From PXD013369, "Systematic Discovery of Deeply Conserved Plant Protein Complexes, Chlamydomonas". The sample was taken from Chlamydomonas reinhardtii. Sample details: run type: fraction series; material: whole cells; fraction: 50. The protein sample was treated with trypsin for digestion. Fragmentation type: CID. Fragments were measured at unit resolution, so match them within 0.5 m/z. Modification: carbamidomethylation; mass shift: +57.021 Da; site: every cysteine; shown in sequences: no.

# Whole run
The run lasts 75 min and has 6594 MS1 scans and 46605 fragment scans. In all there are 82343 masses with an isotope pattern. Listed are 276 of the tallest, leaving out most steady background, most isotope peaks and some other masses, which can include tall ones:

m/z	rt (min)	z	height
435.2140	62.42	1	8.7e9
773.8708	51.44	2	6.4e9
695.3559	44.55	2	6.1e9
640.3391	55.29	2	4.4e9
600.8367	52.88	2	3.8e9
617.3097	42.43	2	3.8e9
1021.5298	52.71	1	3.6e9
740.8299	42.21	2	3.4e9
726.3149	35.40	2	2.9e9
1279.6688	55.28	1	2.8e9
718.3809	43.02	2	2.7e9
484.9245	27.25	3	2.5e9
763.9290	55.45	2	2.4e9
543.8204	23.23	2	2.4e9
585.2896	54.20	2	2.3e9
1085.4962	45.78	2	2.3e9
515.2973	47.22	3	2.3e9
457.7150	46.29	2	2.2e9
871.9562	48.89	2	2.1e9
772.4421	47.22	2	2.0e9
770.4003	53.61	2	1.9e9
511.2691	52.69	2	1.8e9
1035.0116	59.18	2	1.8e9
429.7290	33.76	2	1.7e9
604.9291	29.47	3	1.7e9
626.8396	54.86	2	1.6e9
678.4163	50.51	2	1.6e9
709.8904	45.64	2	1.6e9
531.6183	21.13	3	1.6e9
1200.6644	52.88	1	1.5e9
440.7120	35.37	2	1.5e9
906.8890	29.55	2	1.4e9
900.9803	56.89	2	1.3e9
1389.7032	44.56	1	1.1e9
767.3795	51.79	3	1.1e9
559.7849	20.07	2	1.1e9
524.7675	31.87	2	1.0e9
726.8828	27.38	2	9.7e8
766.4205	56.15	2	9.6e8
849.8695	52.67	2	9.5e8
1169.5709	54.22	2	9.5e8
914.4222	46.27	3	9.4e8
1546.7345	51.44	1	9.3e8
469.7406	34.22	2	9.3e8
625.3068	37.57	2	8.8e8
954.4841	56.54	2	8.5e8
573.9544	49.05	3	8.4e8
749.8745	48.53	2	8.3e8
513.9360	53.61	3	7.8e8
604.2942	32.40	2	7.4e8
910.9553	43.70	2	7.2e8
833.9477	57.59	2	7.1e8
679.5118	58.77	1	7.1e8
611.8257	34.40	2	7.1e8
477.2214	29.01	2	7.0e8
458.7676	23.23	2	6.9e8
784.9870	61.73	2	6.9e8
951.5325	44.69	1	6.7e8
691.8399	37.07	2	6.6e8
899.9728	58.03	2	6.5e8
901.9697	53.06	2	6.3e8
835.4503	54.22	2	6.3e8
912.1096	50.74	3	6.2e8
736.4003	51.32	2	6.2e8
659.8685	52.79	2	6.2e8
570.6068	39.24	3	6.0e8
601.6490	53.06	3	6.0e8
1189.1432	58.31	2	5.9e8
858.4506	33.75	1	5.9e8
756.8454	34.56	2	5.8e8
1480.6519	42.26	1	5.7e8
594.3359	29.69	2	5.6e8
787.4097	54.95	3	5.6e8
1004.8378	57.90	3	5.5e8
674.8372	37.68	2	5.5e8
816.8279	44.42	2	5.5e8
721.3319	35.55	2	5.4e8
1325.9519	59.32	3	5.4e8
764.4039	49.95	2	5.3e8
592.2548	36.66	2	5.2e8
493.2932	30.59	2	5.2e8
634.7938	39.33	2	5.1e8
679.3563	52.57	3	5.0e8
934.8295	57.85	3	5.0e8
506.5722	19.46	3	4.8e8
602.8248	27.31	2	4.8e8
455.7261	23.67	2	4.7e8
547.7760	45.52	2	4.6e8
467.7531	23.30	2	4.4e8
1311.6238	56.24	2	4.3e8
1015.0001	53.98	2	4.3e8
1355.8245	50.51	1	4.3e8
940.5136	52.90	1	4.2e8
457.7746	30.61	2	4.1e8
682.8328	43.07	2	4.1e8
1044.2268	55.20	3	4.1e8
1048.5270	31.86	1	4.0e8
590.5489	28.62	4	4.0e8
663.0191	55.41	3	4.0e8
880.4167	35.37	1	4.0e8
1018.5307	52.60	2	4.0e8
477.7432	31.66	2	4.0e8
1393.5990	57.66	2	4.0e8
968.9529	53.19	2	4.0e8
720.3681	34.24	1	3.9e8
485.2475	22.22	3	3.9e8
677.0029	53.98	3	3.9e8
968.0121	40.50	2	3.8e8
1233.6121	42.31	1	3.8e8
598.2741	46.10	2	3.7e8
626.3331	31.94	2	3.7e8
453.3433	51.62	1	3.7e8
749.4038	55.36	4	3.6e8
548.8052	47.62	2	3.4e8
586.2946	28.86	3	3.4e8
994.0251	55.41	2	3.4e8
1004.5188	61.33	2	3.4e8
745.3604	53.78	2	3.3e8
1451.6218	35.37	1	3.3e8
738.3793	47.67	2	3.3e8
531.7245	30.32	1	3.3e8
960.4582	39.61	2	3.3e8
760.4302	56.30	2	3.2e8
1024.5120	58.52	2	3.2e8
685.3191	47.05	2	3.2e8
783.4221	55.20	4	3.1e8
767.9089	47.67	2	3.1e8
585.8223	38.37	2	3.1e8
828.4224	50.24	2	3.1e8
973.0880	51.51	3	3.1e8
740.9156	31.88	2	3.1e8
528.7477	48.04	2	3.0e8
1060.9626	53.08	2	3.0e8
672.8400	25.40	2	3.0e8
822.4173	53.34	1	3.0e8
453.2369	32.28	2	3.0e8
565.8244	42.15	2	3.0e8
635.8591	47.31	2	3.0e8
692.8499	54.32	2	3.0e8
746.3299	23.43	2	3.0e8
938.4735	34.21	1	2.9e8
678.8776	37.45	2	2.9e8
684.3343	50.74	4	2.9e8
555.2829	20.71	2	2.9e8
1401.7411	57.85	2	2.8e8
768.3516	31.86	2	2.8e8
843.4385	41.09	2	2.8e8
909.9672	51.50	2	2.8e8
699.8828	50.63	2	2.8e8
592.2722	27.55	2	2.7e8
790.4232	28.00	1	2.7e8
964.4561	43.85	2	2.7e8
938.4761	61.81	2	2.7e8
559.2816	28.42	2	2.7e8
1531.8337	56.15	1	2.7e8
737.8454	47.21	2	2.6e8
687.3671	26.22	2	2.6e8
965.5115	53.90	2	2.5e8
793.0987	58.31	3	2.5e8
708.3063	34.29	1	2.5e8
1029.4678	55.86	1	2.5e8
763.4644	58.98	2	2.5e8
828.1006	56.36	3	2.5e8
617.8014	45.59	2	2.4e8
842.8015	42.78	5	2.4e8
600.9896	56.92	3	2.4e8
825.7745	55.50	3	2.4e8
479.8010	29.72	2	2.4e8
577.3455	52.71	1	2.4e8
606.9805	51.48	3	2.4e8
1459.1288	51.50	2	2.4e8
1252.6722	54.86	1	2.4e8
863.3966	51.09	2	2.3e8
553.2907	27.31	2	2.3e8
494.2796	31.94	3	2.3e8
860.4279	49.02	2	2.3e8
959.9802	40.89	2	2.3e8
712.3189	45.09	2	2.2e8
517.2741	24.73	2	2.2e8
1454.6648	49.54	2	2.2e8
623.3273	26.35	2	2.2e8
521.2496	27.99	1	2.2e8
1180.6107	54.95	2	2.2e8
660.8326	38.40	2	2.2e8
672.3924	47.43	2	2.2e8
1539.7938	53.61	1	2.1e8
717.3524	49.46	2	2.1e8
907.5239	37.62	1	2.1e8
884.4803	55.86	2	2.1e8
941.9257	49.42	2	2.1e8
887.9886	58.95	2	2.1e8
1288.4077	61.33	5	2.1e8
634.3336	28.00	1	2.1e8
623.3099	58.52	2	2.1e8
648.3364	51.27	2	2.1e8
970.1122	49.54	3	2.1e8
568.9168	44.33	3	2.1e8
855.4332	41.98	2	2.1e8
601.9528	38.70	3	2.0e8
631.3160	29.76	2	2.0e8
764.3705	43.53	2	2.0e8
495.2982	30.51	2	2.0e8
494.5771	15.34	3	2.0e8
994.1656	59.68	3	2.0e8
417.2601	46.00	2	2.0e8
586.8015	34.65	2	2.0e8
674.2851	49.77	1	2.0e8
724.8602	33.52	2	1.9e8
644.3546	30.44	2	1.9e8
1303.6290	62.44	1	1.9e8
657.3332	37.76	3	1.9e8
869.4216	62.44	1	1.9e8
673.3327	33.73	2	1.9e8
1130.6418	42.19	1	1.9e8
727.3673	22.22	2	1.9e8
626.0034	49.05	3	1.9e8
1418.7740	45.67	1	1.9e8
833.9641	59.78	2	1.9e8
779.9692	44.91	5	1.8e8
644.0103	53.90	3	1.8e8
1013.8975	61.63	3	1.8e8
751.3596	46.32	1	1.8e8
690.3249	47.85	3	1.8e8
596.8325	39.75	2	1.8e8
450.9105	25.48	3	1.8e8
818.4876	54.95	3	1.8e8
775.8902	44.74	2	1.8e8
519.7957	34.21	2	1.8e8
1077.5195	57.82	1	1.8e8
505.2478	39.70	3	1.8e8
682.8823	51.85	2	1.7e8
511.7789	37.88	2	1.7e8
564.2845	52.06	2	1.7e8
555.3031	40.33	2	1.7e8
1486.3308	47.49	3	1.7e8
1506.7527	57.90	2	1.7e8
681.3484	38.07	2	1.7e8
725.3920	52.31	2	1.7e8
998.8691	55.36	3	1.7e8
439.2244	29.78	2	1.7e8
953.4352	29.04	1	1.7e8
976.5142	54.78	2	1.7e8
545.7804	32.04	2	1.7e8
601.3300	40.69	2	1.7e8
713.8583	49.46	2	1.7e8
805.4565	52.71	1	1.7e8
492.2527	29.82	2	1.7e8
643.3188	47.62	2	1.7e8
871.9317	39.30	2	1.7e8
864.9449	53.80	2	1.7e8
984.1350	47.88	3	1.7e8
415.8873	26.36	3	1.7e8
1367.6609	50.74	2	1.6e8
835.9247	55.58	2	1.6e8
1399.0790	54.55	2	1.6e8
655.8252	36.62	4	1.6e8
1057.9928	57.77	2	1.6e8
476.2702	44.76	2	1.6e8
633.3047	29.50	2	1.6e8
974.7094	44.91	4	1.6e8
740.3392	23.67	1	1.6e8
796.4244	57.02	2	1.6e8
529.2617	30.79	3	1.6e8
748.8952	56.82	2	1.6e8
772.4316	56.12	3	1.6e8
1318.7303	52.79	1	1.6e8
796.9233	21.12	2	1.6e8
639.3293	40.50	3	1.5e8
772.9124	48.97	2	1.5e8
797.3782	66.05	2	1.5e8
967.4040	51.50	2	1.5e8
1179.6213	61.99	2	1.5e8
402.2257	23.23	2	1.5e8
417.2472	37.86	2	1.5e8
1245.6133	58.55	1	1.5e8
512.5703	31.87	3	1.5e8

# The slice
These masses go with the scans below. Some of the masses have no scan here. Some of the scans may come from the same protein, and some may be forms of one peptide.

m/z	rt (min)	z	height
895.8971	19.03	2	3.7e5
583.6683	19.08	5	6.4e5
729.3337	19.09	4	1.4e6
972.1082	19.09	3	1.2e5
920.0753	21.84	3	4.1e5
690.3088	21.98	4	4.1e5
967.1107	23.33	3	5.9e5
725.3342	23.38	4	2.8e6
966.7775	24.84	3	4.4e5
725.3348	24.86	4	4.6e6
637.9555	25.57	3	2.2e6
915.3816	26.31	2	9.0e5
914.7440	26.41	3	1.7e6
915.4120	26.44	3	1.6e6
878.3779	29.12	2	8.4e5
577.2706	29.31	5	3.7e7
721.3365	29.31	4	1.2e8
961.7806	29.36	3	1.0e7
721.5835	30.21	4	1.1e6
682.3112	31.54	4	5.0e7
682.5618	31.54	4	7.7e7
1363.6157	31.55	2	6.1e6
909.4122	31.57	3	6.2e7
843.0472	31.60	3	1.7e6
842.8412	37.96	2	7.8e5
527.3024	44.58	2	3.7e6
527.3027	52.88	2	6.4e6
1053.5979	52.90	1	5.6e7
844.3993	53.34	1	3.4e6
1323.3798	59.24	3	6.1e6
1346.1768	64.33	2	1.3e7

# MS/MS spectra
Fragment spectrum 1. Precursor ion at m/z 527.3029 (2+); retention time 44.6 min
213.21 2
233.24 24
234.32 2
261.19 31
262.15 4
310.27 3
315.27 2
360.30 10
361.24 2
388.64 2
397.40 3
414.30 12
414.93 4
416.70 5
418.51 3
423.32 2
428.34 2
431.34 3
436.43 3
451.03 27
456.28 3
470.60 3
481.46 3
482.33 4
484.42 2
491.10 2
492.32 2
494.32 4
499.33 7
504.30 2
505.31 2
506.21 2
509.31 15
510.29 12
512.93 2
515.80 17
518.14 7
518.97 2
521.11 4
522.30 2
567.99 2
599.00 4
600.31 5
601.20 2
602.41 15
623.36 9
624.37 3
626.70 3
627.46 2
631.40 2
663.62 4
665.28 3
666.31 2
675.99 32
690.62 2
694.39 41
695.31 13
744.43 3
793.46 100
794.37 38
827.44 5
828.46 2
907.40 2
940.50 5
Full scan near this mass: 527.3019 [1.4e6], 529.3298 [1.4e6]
Best match: LFVAEAIYK, 99%
Protein: Ribulose bisphosphate carboxylase large chain (rbcL, P00877)
Peak identities: 233.24 is a2; 261.19 is b2; 310.27 is y2; 360.30 is b3; 361.24 is b3 M+1; 423.32 is y3; 431.34 is b4; 494.32 is y4; 623.36 is y5; 624.37 is y5 M+1; 631.40 is b6; 694.39 is y6; 695.31 is y6 M+1; 744.43 is b7; 793.46 is y7; 794.37 is y7 M+1; 940.50 is y8

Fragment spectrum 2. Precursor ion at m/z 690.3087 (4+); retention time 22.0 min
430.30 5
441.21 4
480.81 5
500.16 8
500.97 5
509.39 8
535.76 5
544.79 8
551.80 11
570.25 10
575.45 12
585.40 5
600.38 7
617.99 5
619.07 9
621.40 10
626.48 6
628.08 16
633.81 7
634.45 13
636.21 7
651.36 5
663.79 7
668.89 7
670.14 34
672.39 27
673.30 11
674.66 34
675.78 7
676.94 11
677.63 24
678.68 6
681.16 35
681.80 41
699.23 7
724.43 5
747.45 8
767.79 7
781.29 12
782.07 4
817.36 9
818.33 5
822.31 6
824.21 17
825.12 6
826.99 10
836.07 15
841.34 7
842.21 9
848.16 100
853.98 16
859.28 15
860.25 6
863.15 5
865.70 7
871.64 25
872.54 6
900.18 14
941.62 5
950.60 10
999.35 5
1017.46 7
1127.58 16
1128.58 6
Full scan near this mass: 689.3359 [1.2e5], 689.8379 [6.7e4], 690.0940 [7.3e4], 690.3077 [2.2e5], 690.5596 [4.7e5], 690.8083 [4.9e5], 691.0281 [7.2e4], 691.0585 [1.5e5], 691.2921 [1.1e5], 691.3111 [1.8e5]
Best match: AQAETGEVKGHYLNATAGTCEEM[Oxidation]M[Oxidation]K, 99%
Protein: Ribulose bisphosphate carboxylase large chain (rbcL, P00877)
Peak identities: 441.21 is y3; 509.39 is y8++; 570.25 is y4; 670.14 is b7-NH3; 699.23 is y5; 826.99 is b16-H2O++; 836.07 is b16++; 841.34 is y6-H2O; 842.21 is y6-NH3; 853.98 is y23+++; 859.28 is y6; 860.25 is y6 M+1; 871.64 is b17++ or b24+++; 900.18 is b18++; 950.60 is b19++; 999.35 is y8-H2O; 1017.46 is y8

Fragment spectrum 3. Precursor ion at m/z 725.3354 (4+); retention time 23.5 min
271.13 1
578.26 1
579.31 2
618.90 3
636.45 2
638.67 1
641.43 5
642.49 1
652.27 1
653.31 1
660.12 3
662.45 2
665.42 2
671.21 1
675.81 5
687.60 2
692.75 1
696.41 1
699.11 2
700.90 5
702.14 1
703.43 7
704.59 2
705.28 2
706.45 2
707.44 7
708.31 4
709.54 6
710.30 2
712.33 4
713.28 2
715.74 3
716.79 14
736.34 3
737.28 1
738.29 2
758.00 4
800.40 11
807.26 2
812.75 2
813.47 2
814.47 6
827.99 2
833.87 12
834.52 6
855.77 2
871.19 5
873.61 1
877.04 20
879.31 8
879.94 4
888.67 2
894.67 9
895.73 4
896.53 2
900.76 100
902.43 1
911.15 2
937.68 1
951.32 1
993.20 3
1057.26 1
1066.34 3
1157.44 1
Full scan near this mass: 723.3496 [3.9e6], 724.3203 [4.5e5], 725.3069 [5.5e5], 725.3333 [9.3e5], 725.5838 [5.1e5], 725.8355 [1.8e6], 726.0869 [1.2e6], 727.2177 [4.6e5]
Best match: AQAETGEVKGHYLNATAGTCEEMM[Oxidation]KR, 50%; AQAETGEVKGHYLNATAGTCEEM[Oxidation]MKR, 45%
Protein: Ribulose bisphosphate carboxylase large chain (rbcL, P00877)
Peak identities for the leading candidate: 700.90 is y12++; 758.00 is y13++; 800.40 is y21+++; 814.47 is y14++; 833.87 is y22+++; 877.04 is y23+++; 894.67 is y24-H2O+++; 900.76 is y24+++; 993.20 is y17++

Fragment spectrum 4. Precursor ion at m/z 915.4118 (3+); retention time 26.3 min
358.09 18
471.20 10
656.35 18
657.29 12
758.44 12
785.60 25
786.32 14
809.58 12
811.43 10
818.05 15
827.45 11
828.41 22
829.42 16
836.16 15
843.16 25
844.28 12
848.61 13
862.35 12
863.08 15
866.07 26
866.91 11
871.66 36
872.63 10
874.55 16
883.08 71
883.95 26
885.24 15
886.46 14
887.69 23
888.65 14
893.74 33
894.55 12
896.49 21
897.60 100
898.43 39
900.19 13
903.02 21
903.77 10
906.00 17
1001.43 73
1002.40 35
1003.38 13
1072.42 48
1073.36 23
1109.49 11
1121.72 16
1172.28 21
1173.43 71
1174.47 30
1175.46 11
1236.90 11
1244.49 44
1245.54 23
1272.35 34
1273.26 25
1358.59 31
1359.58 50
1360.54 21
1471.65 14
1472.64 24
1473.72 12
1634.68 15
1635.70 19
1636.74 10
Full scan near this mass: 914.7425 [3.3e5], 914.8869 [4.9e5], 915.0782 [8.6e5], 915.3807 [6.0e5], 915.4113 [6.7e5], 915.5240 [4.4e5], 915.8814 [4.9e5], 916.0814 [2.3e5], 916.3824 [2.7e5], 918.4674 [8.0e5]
Best match: AQAETGEVKGHYLNATAGTCEEM[Oxidation]MK picked at isotope +2, 50%; AQAETGEVKGHYLNATAGTCEEMM[Oxidation]K picked at isotope +2, 45%
Protein: Ribulose bisphosphate carboxylase large chain (rbcL, P00877)
Peak identities for the leading candidate: 785.60 is b15++; 786.32 is b8; 818.05 is y14++; 836.16 is b16++; 843.16 is y6; 844.28 is y6 M+1; 848.61 is y23+++; 866.07 is b24+++; 871.66 is b17++; 896.49 is b9-H2O; 900.19 is b18++; 906.00 is y16-H2O++; 1001.43 is y8; 1002.40 is y8 M+1; 1072.42 is y9; 1073.36 is y9 M+1; 1121.72 is y20++; 1172.28 is y21++; 1173.43 is y10; 1174.47 is y10 M+1; 1236.90 is y22++; 1244.49 is y11; 1245.54 is y11 M+1; 1272.35 is y23++; 1358.59 is y12; 1471.65 is y13; 1634.68 is y14; 1635.70 is y14 M+1

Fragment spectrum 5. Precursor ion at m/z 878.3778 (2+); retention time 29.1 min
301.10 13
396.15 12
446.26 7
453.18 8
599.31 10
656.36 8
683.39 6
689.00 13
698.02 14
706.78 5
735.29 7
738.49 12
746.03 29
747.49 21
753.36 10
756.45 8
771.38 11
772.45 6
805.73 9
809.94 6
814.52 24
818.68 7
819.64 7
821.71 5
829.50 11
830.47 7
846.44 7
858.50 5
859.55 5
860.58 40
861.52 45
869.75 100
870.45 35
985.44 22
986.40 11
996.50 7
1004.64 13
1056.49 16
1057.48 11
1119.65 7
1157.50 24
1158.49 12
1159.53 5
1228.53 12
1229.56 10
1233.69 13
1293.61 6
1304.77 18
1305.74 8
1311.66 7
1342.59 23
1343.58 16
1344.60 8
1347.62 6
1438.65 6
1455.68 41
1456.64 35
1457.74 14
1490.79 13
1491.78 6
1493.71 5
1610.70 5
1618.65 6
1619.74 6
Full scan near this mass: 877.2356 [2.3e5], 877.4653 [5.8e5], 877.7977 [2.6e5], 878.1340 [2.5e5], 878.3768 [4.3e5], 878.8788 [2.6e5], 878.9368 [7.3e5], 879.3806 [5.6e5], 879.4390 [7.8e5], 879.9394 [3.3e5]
Best match: HYLNATAGTCEEMMK, 99%
Protein: Ribulose bisphosphate carboxylase large chain (rbcL, P00877)
Peak identities: 301.10 is b2; 396.15 is b3-H2O; 599.31 is b5; 683.39 is b6-NH3; 753.36 is b7-H2O; 771.38 is b7; 772.45 is b7 M+1; 809.94 is y14++; 869.75 is precursor-H2O++; 985.44 is y8; 986.40 is y8 M+1; 1056.49 is y9; 1057.48 is y9 M+1; 1157.50 is y10; 1158.49 is y10 M+1; 1228.53 is y11; 1229.56 is y11 M+1; 1342.59 is y12; 1343.58 is y12 M+1; 1347.62 is b12; 1438.65 is y13-NH3; 1455.68 is y13; 1456.64 is y13 M+1; 1618.65 is y14; 1619.74 is y14 M+1

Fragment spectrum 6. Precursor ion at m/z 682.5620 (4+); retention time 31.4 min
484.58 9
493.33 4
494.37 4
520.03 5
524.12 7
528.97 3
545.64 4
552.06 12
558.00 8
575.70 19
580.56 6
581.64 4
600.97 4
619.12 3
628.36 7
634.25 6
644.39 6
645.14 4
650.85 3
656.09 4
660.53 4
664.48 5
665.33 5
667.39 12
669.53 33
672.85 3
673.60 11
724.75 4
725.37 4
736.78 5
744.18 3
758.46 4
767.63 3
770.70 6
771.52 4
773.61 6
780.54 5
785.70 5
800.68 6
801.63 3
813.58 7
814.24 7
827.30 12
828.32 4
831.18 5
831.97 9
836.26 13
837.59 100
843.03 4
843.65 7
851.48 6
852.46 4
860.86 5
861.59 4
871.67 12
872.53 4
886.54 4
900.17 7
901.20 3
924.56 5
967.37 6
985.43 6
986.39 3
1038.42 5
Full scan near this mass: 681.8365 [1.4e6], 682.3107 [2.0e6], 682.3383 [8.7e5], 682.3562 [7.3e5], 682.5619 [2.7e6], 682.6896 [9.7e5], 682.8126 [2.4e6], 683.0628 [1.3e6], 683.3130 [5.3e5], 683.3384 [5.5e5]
Best match: AQAETGEVKGHYLNATAGTCEEMMK picked at isotope +1, 65%; another sequence or form, 35%
Protein: Ribulose bisphosphate carboxylase large chain (rbcL, P00877), if the peptide is right
Peak identities: 667.39 is y5; 827.30 is y6; 828.32 is y6 M+1; 836.26 is b16++; 871.67 is b17++; 985.43 is y8; 986.39 is y8 M+1

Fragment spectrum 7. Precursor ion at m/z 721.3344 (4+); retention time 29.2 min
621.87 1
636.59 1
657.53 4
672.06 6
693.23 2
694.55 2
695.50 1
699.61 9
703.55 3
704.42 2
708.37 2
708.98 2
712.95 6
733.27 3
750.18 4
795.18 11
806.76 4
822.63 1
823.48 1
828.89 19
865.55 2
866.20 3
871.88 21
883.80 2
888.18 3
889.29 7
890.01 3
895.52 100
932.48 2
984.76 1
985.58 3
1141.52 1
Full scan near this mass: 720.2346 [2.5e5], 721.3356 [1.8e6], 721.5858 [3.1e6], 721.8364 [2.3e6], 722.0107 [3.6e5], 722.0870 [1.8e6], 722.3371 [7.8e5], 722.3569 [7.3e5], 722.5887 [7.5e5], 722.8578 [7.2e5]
Best match: AQAETGEVKGHYLNATAGTCEEMMKR, 90%
Protein: Ribulose bisphosphate carboxylase large chain (rbcL, P00877)
Peak identities: 657.53 is y11++; 699.61 is y18+++; 795.18 is y21+++; 871.88 is b17++ or y23+++; 888.18 is y15++; 895.52 is y24+++

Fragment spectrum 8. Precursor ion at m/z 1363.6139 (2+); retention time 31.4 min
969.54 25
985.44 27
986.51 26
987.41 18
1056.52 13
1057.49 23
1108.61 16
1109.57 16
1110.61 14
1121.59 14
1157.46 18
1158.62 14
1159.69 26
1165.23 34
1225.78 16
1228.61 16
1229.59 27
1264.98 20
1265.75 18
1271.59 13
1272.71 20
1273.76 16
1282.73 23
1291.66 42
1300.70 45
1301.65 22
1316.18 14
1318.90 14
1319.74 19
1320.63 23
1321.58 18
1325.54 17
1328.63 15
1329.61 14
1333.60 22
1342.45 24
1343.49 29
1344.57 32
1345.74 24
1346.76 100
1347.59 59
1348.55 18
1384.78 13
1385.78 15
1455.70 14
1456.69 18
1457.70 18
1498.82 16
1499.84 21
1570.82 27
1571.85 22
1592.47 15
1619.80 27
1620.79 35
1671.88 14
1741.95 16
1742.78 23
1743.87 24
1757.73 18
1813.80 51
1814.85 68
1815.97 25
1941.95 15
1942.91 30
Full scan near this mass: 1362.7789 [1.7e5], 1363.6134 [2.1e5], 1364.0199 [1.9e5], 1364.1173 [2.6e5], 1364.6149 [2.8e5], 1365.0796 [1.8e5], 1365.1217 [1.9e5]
Compared with scan 5, the neutral mass is about 970.47 Da heavier. Recurring here: that scan's y8, y9, y10, y12 and y13. Moved by the same mass: that scan's b2 to 1271.59 (b12 here), b7 to 1741.95 (b17 here).
Best match: AQAETGEVKGHYLNATAGTCEEMMK, 90%
Protein: Ribulose bisphosphate carboxylase large chain (rbcL, P00877)
Peak identities: 985.44 is y8; 1056.52 is y9; 1108.61 is b11; 1157.46 is y10; 1158.62 is y10 M+1; 1228.61 is y11 or y22++; 1271.59 is b12; 1325.54 is y12-NH3; 1342.45 is y12; 1384.78 is b13; 1455.70 is y13; 1498.82 is b14; 1741.95 is b17

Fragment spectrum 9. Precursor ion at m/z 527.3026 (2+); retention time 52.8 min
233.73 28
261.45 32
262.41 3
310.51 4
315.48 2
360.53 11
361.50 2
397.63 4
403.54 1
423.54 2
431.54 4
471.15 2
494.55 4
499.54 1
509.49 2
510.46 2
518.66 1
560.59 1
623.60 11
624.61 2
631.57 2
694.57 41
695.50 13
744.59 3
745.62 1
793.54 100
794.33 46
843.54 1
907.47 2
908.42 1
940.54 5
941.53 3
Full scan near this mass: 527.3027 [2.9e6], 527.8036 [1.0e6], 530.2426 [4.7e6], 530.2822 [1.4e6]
The same precursor as scan 1, but 8 min later. The peaks in common include scan 1's b6, b7, y2, y3, y4, y5, y6 and y7.
Best match: LFVAEAIYK, 99%
Protein: Ribulose bisphosphate carboxylase large chain (rbcL, P00877)
Peak identities: 261.45 is b2; 310.51 is y2; 360.53 is b3; 361.50 is b3 M+1; 397.63 is y7++; 423.54 is y3; 431.54 is b4; 471.15 is y8++; 494.55 is y4; 623.60 is y5; 624.61 is y5 M+1; 631.57 is b6; 694.57 is y6; 695.50 is y6 M+1; 744.59 is b7; 745.62 is b7 M+1; 793.54 is y7

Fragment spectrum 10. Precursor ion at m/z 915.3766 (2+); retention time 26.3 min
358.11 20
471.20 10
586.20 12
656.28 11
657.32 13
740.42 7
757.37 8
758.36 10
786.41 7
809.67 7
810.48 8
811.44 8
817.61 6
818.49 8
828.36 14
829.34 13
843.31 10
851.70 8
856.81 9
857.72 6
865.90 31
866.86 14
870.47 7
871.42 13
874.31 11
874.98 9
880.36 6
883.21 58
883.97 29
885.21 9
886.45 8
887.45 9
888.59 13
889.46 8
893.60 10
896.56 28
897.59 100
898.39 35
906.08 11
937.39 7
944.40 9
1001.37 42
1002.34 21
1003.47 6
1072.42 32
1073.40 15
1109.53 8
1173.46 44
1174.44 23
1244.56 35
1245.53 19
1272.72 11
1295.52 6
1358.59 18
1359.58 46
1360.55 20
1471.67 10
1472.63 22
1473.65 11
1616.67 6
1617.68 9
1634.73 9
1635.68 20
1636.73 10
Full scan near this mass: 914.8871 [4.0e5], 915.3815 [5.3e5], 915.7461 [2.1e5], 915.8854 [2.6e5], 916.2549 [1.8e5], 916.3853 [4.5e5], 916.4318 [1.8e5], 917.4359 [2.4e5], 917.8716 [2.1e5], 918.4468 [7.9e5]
Best match: GHYLN[Deamidated]ATAGTCEEM[Oxidation]MK, 55%; GHYLN[Deamidated]ATAGTCEEMM[Oxidation]K, 45%
Protein: Ribulose bisphosphate carboxylase large chain (rbcL, P00877)
Peak identities for the leading candidate: 358.11 is b3; 471.20 is b4; 586.20 is b5; 657.32 is b6; 740.42 is b7-H2O; 758.36 is b7; 811.44 is b8-H2O; 818.49 is y14++; 843.31 is y6; 886.45 is b9; 944.40 is y7; 1001.37 is y8; 1002.34 is y8 M+1; 1072.42 is y9; 1073.40 is y9 M+1; 1173.46 is y10; 1174.44 is y10 M+1; 1244.56 is y11; 1245.53 is y11 M+1; 1359.58 is y12; 1360.55 is y12 M+1; 1472.63 is y13; 1473.65 is y13 M+1; 1617.68 is y14-H2O; 1635.68 is y14; 1636.73 is y14 M+1

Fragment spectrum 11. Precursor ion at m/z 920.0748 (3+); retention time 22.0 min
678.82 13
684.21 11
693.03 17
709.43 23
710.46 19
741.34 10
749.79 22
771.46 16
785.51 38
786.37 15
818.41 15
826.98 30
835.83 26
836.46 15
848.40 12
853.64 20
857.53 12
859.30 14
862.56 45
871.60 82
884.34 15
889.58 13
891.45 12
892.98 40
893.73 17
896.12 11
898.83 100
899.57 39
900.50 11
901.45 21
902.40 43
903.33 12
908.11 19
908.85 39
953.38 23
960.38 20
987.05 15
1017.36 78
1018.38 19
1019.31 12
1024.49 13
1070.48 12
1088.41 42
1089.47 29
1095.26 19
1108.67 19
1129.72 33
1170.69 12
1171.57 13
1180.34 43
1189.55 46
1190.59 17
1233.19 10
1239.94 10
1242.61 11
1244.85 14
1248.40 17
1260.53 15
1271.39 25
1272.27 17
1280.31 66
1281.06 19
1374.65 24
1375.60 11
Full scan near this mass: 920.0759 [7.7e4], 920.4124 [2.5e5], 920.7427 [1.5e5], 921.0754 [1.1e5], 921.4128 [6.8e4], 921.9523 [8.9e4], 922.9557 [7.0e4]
The same neutral mass as scan 2, in a different charge state and at about the same time. The peaks in common include scan 2's b16++, y6 and y8.
Best match: AQAETGEVKGHYLNATAGTCEEM[Oxidation]M[Oxidation]K, 99%
Protein: Ribulose bisphosphate carboxylase large chain (rbcL, P00877)
Peak identities: 693.03 is b13++; 749.79 is b14++; 785.51 is b15++; 826.98 is b16-H2O++; 835.83 is b16++; 859.30 is y6; 862.56 is b17-H2O++; 871.60 is b17++ or b24+++; 960.38 is y7; 987.05 is y17++; 1017.36 is y8; 1018.38 is y8 M+1; 1088.41 is y9; 1089.47 is y9 M+1; 1095.26 is b21++; 1108.67 is b11; 1129.72 is y20++; 1180.34 is y21++; 1189.55 is y10; 1190.59 is y10 M+1; 1233.19 is b23++; 1244.85 is y22++; 1260.53 is y11; 1280.31 is y23++; 1374.65 is y12; 1375.60 is y12 M+1

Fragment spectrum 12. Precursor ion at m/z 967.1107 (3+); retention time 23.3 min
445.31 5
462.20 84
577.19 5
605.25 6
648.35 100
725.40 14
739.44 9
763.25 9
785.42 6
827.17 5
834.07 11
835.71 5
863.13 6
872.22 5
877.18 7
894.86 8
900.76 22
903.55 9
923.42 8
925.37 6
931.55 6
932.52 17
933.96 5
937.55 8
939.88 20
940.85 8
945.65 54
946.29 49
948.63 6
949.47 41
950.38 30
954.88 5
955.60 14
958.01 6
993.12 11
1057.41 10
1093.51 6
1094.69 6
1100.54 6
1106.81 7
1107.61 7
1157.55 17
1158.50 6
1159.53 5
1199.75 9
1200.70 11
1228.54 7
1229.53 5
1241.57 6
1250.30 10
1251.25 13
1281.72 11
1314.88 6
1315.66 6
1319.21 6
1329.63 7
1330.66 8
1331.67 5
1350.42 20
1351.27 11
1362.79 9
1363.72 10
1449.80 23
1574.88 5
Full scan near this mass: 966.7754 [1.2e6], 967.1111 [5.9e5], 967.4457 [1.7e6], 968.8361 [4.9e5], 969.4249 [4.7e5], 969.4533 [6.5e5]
Best match: AQAETGEVKGHYLNATAGTCEEM[Oxidation]MKR picked at isotope +1, 50%; AQAETGEVKGHYLNATAGTCEEMM[Oxidation]KR picked at isotope +1, 45%
Protein: Ribulose bisphosphate carboxylase large chain (rbcL, P00877)
Peak identities for the leading candidate: 462.20 is b13+++; 785.42 is b15++; 834.07 is y22+++; 900.76 is y24+++; 955.60 is y16-H2O++; 993.12 is y17++; 1057.41 is y18++; 1100.54 is y8; 1106.81 is y19++; 1157.55 is y9; 1158.50 is y9 M+1; 1199.75 is y21++; 1228.54 is y10; 1229.53 is y10 M+1; 1250.30 is y22++; 1314.88 is y23++; 1329.63 is y11; 1330.66 is y11 M+1; 1350.42 is y24++; 1362.79 is b25++

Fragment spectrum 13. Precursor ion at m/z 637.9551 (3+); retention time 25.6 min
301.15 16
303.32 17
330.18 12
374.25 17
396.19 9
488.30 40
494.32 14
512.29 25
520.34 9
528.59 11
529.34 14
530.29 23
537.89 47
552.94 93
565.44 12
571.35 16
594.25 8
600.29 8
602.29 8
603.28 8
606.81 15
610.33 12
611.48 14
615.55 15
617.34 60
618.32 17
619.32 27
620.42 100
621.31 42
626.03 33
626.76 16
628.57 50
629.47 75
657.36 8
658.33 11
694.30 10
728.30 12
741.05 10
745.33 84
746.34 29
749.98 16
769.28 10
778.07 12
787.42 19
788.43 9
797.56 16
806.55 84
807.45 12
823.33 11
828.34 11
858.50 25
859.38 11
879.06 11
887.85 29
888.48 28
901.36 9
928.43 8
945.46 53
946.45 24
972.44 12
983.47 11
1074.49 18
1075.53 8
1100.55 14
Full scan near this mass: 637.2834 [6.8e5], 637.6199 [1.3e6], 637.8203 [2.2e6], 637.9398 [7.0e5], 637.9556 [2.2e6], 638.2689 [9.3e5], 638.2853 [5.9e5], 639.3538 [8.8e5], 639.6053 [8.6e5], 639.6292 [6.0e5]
Best match: HYLNATAGTCEEMMKR, 99%
Protein: Ribulose bisphosphate carboxylase large chain (rbcL, P00877)
Peak identities: 301.15 is b2; 303.32 is y2; 396.19 is b3-H2O; 537.89 is y14+++; 565.44 is y4; 571.35 is y9++ or a5; 606.81 is y10++; 657.36 is y11++; 694.30 is y5; 749.98 is y13++; 806.55 is y14++; 823.33 is y6; 828.34 is b8; 887.85 is y15++; 983.47 is y7

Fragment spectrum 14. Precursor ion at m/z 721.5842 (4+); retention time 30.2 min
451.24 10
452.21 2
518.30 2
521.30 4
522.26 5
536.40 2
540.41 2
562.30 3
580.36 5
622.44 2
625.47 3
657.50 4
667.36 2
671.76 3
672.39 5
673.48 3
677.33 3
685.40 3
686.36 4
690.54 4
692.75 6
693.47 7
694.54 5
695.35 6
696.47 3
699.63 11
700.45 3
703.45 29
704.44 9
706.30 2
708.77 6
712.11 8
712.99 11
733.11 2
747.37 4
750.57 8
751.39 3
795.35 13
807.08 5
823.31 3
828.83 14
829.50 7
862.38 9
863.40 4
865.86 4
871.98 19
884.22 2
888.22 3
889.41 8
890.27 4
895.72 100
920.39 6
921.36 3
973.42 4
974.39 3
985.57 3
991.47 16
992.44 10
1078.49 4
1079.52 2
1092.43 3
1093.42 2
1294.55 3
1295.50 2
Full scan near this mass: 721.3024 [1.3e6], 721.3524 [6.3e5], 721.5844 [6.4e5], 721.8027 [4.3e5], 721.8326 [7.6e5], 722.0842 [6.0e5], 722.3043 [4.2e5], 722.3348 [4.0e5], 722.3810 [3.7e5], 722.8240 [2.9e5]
Best match: AQAETGEVKGHYLN[Deamidated]ATAGTCEEMMKR, 75%; AQ[Deamidated]AETGEVKGHYLNATAGTCEEMMKR, 5%; another sequence or form, 20%
Protein: Ribulose bisphosphate carboxylase large chain (rbcL, P00877), if the peptide is right
Peak identities for the leading candidate: 677.33 is y5-NH3; 750.57 is b14++ or y13++; 795.35 is y21+++; 807.08 is y14++; 823.31 is y6; 828.83 is y22+++; 871.98 is b17++ or y23+++; 895.72 is y24+++; 985.57 is y17++

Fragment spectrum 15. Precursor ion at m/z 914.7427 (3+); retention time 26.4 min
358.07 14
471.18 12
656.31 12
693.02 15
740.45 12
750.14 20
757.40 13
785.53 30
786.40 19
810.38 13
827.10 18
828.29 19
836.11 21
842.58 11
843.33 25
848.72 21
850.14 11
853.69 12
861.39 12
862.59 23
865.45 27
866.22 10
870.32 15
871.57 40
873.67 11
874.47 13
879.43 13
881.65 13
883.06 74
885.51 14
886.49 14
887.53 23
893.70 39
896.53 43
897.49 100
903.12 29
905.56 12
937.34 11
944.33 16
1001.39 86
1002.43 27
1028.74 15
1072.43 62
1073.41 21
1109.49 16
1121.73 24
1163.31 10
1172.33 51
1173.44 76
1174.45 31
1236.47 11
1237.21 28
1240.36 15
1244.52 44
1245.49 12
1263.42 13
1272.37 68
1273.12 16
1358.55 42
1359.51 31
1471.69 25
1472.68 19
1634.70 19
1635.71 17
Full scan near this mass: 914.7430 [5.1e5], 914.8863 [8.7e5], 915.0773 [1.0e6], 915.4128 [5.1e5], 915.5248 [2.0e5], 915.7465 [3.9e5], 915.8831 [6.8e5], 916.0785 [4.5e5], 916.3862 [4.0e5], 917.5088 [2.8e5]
Compared with scan 11, the neutral mass is about 16.00 Da lighter. The peaks in common include that scan's b13++, b14++, b15++ and b16++. Moved by the same mass: that scan's y6 to 843.33, y7 to 944.33, y8 to 1001.39, y9 to 1072.43, y10 to 1173.44.
Best match: AQAETGEVKGHYLNATAGTCEEM[Oxidation]MK, 50%; AQAETGEVKGHYLNATAGTCEEMM[Oxidation]K, 45%
Protein: Ribulose bisphosphate carboxylase large chain (rbcL, P00877)
Peak identities for the leading candidate: 693.02 is b13++; 750.14 is b14++; 785.53 is b15++; 827.10 is b16-H2O++; 836.11 is b16++; 843.33 is y6; 848.72 is y23+++; 862.59 is b17-H2O++; 871.57 is b17++; 896.53 is b9-H2O; 897.49 is b9-NH3; 944.33 is y7; 1001.39 is y8; 1002.43 is y8 M+1; 1028.74 is y18++; 1072.43 is y9; 1073.41 is y9 M+1; 1121.73 is y20++; 1172.33 is y21++; 1173.44 is y10; 1174.45 is y10 M+1; 1236.47 is y22++; 1244.52 is y11; 1245.49 is y11 M+1; 1272.37 is y23++; 1358.55 is y12; 1359.51 is y12 M+1; 1471.69 is y13; 1472.68 is y13 M+1; 1634.70 is y14; 1635.71 is y14 M+1

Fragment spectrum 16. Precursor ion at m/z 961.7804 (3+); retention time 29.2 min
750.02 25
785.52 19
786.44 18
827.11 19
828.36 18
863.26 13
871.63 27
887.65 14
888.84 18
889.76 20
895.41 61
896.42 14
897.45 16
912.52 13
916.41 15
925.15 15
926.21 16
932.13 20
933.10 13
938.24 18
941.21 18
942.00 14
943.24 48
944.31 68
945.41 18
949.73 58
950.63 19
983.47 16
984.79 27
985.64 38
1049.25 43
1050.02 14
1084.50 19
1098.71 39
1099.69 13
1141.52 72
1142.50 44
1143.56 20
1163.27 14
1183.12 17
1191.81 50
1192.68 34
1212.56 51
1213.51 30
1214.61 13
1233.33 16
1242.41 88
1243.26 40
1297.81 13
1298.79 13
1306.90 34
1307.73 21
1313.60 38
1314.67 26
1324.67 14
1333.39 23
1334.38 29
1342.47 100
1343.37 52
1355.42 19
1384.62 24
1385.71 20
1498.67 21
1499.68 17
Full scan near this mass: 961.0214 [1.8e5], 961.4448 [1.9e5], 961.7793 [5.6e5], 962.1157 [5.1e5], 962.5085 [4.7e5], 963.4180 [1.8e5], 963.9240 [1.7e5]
Best match: AQAETGEVKGHYLNATAGTCEEMMKR picked at isotope +1, 99%
Protein: Ribulose bisphosphate carboxylase large chain (rbcL, P00877)
Peak identities: 750.02 is y13++ or b14++; 785.52 is b15++; 827.11 is b16-H2O++; 871.63 is b17++ or y23+++; 895.41 is y24+++; 897.45 is b9-NH3; 983.47 is y7; 1049.25 is y18++; 1084.50 is y8; 1098.71 is y19++; 1141.52 is y9; 1142.50 is y9 M+1; 1163.27 is y20++; 1191.81 is y21++; 1212.56 is y10; 1213.51 is y10 M+1; 1242.41 is y22++; 1306.90 is y23++; 1313.60 is y11; 1314.67 is y11 M+1; 1342.47 is y24++; 1384.62 is y12; 1385.71 is y12 M+1; 1498.67 is y13 or b14

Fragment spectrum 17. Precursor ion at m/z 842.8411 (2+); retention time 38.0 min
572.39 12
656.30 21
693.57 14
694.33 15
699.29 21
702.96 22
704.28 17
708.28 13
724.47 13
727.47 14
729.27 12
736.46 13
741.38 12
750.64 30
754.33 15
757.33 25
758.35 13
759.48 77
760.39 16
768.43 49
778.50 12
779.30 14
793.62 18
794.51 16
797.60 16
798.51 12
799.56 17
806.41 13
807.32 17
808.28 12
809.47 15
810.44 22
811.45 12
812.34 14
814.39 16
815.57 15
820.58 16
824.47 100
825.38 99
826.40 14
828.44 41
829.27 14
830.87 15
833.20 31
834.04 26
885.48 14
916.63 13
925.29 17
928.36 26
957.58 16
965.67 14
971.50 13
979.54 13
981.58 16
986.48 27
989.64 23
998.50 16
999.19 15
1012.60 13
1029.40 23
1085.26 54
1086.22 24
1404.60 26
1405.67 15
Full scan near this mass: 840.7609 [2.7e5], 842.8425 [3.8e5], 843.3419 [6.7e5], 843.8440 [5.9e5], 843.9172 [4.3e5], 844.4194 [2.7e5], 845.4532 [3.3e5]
Best match: GHYLNATAGTCEEMM, 99%
Protein: Ribulose bisphosphate carboxylase large chain (rbcL, P00877)
Peak identities: 656.30 is b6; 699.29 is y5; 757.33 is b7; 758.35 is b7 M+1; 768.43 is b14++; 810.44 is b8-H2O; 811.45 is b8-H2O M+1; 814.39 is y14++; 828.44 is b8; 829.27 is b8 M+1; 885.48 is b9; 928.36 is y8; 986.48 is b10; 1029.40 is y9; 1404.60 is b13; 1405.67 is b13 M+1

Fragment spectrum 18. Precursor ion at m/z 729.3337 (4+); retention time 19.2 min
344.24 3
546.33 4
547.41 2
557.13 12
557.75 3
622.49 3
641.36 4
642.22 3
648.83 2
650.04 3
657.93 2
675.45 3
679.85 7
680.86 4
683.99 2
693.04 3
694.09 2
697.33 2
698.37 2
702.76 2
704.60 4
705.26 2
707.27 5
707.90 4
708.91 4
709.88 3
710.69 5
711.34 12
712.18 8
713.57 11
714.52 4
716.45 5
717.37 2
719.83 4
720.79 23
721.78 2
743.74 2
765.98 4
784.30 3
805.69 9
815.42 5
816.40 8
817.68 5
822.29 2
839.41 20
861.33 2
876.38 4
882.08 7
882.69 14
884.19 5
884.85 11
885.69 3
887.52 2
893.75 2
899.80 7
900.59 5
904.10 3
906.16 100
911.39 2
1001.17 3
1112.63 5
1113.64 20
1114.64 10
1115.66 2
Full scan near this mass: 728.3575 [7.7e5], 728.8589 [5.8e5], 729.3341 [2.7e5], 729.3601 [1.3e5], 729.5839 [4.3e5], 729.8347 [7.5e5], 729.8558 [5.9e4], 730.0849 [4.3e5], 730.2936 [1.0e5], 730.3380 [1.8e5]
Against scan 7, the neutral mass is about 32.00 Da heavier. Moved by the same mass, divided by the ion's charge: that scan's y15++ to 904.10, y21+++ to 805.69, y24+++ to 906.16.
Best match: AQAETGEVKGHYLNATAGTCEEM[Oxidation]M[Oxidation]KR, 99%
Protein: Ribulose bisphosphate carboxylase large chain (rbcL, P00877)
Peak identities: 693.04 is b13++; 765.98 is y13++; 805.69 is y21+++; 839.41 is y22+++; 904.10 is y15++; 906.16 is y24+++; 1001.17 is y17++

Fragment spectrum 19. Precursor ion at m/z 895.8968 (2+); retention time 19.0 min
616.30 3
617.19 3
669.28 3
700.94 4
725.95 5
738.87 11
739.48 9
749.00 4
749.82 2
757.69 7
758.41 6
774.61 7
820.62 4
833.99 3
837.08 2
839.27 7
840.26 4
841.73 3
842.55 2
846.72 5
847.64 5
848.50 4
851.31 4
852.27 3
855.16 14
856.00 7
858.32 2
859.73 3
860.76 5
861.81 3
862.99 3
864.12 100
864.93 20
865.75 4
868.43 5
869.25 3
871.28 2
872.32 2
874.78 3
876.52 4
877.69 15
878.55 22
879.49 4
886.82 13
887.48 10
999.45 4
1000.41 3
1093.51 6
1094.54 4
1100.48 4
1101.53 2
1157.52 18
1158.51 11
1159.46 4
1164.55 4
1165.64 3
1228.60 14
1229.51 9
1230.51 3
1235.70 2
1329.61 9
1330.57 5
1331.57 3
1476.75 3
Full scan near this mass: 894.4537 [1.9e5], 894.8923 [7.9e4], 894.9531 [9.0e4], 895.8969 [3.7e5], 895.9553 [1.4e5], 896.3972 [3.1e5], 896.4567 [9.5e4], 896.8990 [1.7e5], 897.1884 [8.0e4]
Best match: YLNATAGTCEEM[Oxidation]MKR, 55%; YLNATAGTCEEMM[Oxidation]KR, 40%
Protein: Ribulose bisphosphate carboxylase large chain (rbcL, P00877)
Peak identities for the leading candidate: 616.30 is b6-H2O; 617.19 is b6-NH3; 839.27 is y6; 840.26 is y6 M+1; 886.82 is precursor-H2O++; 999.45 is y7; 1000.41 is y7 M+1; 1100.48 is y8; 1101.53 is y8 M+1; 1157.52 is y9; 1158.51 is y9 M+1; 1228.60 is y10; 1229.51 is y10 M+1; 1329.61 is y11; 1330.57 is y11 M+1

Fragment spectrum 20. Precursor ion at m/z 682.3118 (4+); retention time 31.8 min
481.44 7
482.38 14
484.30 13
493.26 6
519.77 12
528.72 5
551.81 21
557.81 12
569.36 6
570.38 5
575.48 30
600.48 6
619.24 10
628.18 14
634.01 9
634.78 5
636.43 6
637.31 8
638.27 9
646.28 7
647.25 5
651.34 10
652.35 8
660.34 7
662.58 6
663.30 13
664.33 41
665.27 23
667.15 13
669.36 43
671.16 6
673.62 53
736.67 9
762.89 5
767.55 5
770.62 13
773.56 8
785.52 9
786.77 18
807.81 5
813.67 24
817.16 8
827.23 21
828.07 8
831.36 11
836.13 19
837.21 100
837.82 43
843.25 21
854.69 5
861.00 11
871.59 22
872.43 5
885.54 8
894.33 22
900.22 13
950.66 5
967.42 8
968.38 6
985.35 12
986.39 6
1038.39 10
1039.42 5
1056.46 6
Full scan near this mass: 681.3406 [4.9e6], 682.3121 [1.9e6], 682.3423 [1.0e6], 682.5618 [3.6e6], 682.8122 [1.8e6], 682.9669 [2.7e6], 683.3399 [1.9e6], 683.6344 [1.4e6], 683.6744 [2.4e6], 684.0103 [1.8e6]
Against scan 11, the neutral mass is about 31.98 Da lighter. The peaks in common include scan 11's b15++ and b16++. Moved by the same mass: scan 11's y6 to 827.23, y8 to 985.35, y9 to 1056.46.
Best match: AQAETGEVKGHYLNATAGTCEEMMK, 99%
Protein: Ribulose bisphosphate carboxylase large chain (rbcL, P00877)
Peak identities: 636.43 is b12++; 667.15 is y5; 669.36 is b7-H2O; 773.56 is b22+++; 785.52 is b15++; 827.23 is y6; 828.07 is y6 M+1; 836.13 is b16++; 843.25 is y23+++; 871.59 is b17++; 900.22 is b18++; 985.35 is y8; 986.39 is y8 M+1; 1038.39 is y9-H2O; 1056.46 is y9

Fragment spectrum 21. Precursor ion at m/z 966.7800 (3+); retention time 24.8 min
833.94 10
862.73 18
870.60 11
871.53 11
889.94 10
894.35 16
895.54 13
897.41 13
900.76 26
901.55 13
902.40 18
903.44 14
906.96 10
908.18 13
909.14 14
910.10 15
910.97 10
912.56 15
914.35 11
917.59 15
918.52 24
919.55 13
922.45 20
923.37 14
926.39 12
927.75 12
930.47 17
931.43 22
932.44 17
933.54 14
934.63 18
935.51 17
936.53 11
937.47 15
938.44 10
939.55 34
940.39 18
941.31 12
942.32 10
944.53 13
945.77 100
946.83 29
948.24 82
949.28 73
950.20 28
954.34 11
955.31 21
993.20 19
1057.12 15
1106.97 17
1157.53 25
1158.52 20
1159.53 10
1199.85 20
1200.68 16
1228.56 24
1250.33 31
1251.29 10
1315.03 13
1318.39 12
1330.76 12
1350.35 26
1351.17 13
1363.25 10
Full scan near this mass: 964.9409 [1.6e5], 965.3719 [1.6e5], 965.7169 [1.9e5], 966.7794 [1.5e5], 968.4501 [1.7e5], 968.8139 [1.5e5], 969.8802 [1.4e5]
Best match: AQAETGEVKGHYLNATAGTCEEM[Oxidation]MKR, 45%; AQAETGEVKGHYLNATAGTCEEMM[Oxidation]KR, 45%
Protein: Ribulose bisphosphate carboxylase large chain (rbcL, P00877)
Peak identities for the leading candidate: 871.53 is b17++; 914.35 is b9; 993.20 is y17++; 1057.12 is y18++; 1157.53 is y9; 1158.52 is y9 M+1; 1199.85 is y21++; 1228.56 is y10; 1250.33 is y22++; 1350.35 is y24++

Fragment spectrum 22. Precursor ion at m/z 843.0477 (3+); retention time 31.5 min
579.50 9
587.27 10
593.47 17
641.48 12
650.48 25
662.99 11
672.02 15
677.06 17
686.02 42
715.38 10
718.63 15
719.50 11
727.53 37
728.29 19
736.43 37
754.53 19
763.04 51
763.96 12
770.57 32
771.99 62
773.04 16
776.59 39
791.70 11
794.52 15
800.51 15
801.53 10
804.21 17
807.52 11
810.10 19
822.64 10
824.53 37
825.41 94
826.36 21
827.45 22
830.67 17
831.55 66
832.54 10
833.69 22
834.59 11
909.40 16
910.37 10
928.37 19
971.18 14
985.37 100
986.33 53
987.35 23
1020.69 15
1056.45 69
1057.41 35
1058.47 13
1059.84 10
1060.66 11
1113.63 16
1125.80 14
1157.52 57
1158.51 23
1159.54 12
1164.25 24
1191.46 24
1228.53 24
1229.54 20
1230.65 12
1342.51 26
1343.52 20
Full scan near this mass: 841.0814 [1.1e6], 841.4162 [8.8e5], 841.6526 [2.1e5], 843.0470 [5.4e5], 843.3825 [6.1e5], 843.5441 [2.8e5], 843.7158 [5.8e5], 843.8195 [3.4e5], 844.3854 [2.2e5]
Relative to scan 8, this peptide measures about 199.09 Da lighter. Recurring here: scan 8's y8, y9, y10 and y12. Moved by the same mass: scan 8's b11 to 909.40 (b9 here).
Best match: AETGEVKGHYLNATAGTCEEMMK, 99%
Protein: Ribulose bisphosphate carboxylase large chain (rbcL, P00877)
Peak identities: 579.50 is y10++; 587.27 is b6; 593.47 is b11++; 641.48 is b12-H2O++; 650.48 is b12++; 672.02 is y12++; 686.02 is b13++; 715.38 is b7; 727.53 is b14-H2O++; 736.43 is b14++; 763.04 is b15-H2O++; 771.99 is b15++; 776.59 is y21+++; 800.51 is b16++; 810.10 is y14++; 827.45 is y6; 909.40 is b9; 928.37 is y7; 971.18 is y17++; 985.37 is y8; 986.33 is y8 M+1; 1020.69 is y18++; 1056.45 is y9; 1057.41 is y9 M+1; 1113.63 is y20++; 1125.80 is b21++; 1157.52 is y10; 1158.51 is y10 M+1; 1164.25 is y21++; 1228.53 is y11 or y22++; 1342.51 is y12; 1343.52 is y12 M+1

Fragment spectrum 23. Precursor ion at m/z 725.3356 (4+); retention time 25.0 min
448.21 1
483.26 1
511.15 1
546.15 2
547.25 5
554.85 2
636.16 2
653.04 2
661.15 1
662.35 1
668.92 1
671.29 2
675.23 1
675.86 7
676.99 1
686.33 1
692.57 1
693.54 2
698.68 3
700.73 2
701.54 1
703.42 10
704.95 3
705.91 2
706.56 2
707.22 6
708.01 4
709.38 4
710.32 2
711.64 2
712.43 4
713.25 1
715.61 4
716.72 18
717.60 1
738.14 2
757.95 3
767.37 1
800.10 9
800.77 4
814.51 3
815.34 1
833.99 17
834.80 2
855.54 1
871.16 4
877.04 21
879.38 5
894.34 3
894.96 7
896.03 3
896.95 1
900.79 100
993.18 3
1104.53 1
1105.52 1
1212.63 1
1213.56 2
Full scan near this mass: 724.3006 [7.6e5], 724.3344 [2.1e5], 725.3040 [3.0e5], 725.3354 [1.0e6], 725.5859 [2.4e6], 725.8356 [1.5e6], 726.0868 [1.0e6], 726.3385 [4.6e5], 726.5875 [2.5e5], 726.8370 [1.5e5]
Compared with scan 18, this peptide measures about 15.99 Da lighter. Shifted by that mass, divided by the ion's charge: scan 18's y13++ to 757.95, y17++ to 993.18, y21+++ to 800.10, y22+++ to 833.99, y24+++ to 900.79.
Best match: AQAETGEVKGHYLNATAGTCEEMM[Oxidation]KR, 55%; AQAETGEVKGHYLNATAGTCEEM[Oxidation]MKR, 45%
Protein: Ribulose bisphosphate carboxylase large chain (rbcL, P00877)
Peak identities for the leading candidate: 757.95 is y13++; 800.10 is y21+++; 814.51 is y14++; 833.99 is y22+++; 877.04 is y23+++; 900.79 is y24+++; 993.18 is y17++

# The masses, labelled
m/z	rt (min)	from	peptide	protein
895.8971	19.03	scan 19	YLNATAGTCEEM[Oxidation]MKR (site uncertain)	rbcL
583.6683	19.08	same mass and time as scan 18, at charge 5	AQAETGEVKGHYLNATAGTCEEM[Oxidation]M[Oxidation]KR	rbcL
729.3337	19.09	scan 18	AQAETGEVKGHYLNATAGTCEEM[Oxidation]M[Oxidation]KR	rbcL
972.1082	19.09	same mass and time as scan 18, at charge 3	AQAETGEVKGHYLNATAGTCEEM[Oxidation]M[Oxidation]KR	rbcL
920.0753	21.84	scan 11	AQAETGEVKGHYLNATAGTCEEM[Oxidation]M[Oxidation]K	rbcL
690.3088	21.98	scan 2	AQAETGEVKGHYLNATAGTCEEM[Oxidation]M[Oxidation]K	rbcL
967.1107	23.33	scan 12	AQAETGEVKGHYLNATAGTCEEM[Oxidation]MKR picked at isotope +1 (site uncertain)	rbcL
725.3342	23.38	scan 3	AQAETGEVKGHYLNATAGTCEEMM[Oxidation]KR (site uncertain)	rbcL
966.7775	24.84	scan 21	AQAETGEVKGHYLNATAGTCEEM[Oxidation]MKR (site uncertain)	rbcL
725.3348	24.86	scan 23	AQAETGEVKGHYLNATAGTCEEMM[Oxidation]KR (site uncertain)	rbcL
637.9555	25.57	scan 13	HYLNATAGTCEEMMKR	rbcL
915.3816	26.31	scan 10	GHYLN[Deamidated]ATAGTCEEM[Oxidation]MK (site uncertain)	rbcL
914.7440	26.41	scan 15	AQAETGEVKGHYLNATAGTCEEM[Oxidation]MK (site uncertain)	rbcL
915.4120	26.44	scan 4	AQAETGEVKGHYLNATAGTCEEM[Oxidation]MK picked at isotope +2 (site uncertain)	rbcL
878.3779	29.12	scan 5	HYLNATAGTCEEMMK	rbcL
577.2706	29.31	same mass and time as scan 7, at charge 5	AQAETGEVKGHYLNATAGTCEEMMKR	rbcL
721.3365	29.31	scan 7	AQAETGEVKGHYLNATAGTCEEMMKR	rbcL
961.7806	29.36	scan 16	AQAETGEVKGHYLNATAGTCEEMMKR picked at isotope +1	rbcL
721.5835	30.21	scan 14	AQAETGEVKGHYLN[Deamidated]ATAGTCEEMMKR (uncertain)	rbcL, if the peptide is right
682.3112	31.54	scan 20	AQAETGEVKGHYLNATAGTCEEMMK	rbcL
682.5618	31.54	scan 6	AQAETGEVKGHYLNATAGTCEEMMK picked at isotope +1 (uncertain)	rbcL, if the peptide is right
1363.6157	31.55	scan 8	AQAETGEVKGHYLNATAGTCEEMMK	rbcL
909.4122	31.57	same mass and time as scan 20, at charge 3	AQAETGEVKGHYLNATAGTCEEMMK	rbcL
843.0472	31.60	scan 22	AETGEVKGHYLNATAGTCEEMMK	rbcL
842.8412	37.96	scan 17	GHYLNATAGTCEEMM	rbcL
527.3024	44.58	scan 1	LFVAEAIYK	rbcL
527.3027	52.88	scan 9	LFVAEAIYK	rbcL
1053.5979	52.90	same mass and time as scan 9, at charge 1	LFVAEAIYK	rbcL
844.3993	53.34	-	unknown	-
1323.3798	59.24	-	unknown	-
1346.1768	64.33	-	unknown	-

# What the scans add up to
- Scans 1, 2, 3, 4, 5, 7, 8, 9, 10, 11, 12, 13, 15, 16, 17, 18, 19, 20, 21, 22 and 23: 9 peptides of Ribulose bisphosphate carboxylase large chain (rbcL, P00877). These scans cover residues 219-253 of its 475 residues. Scans 6 and 14 may belong here too.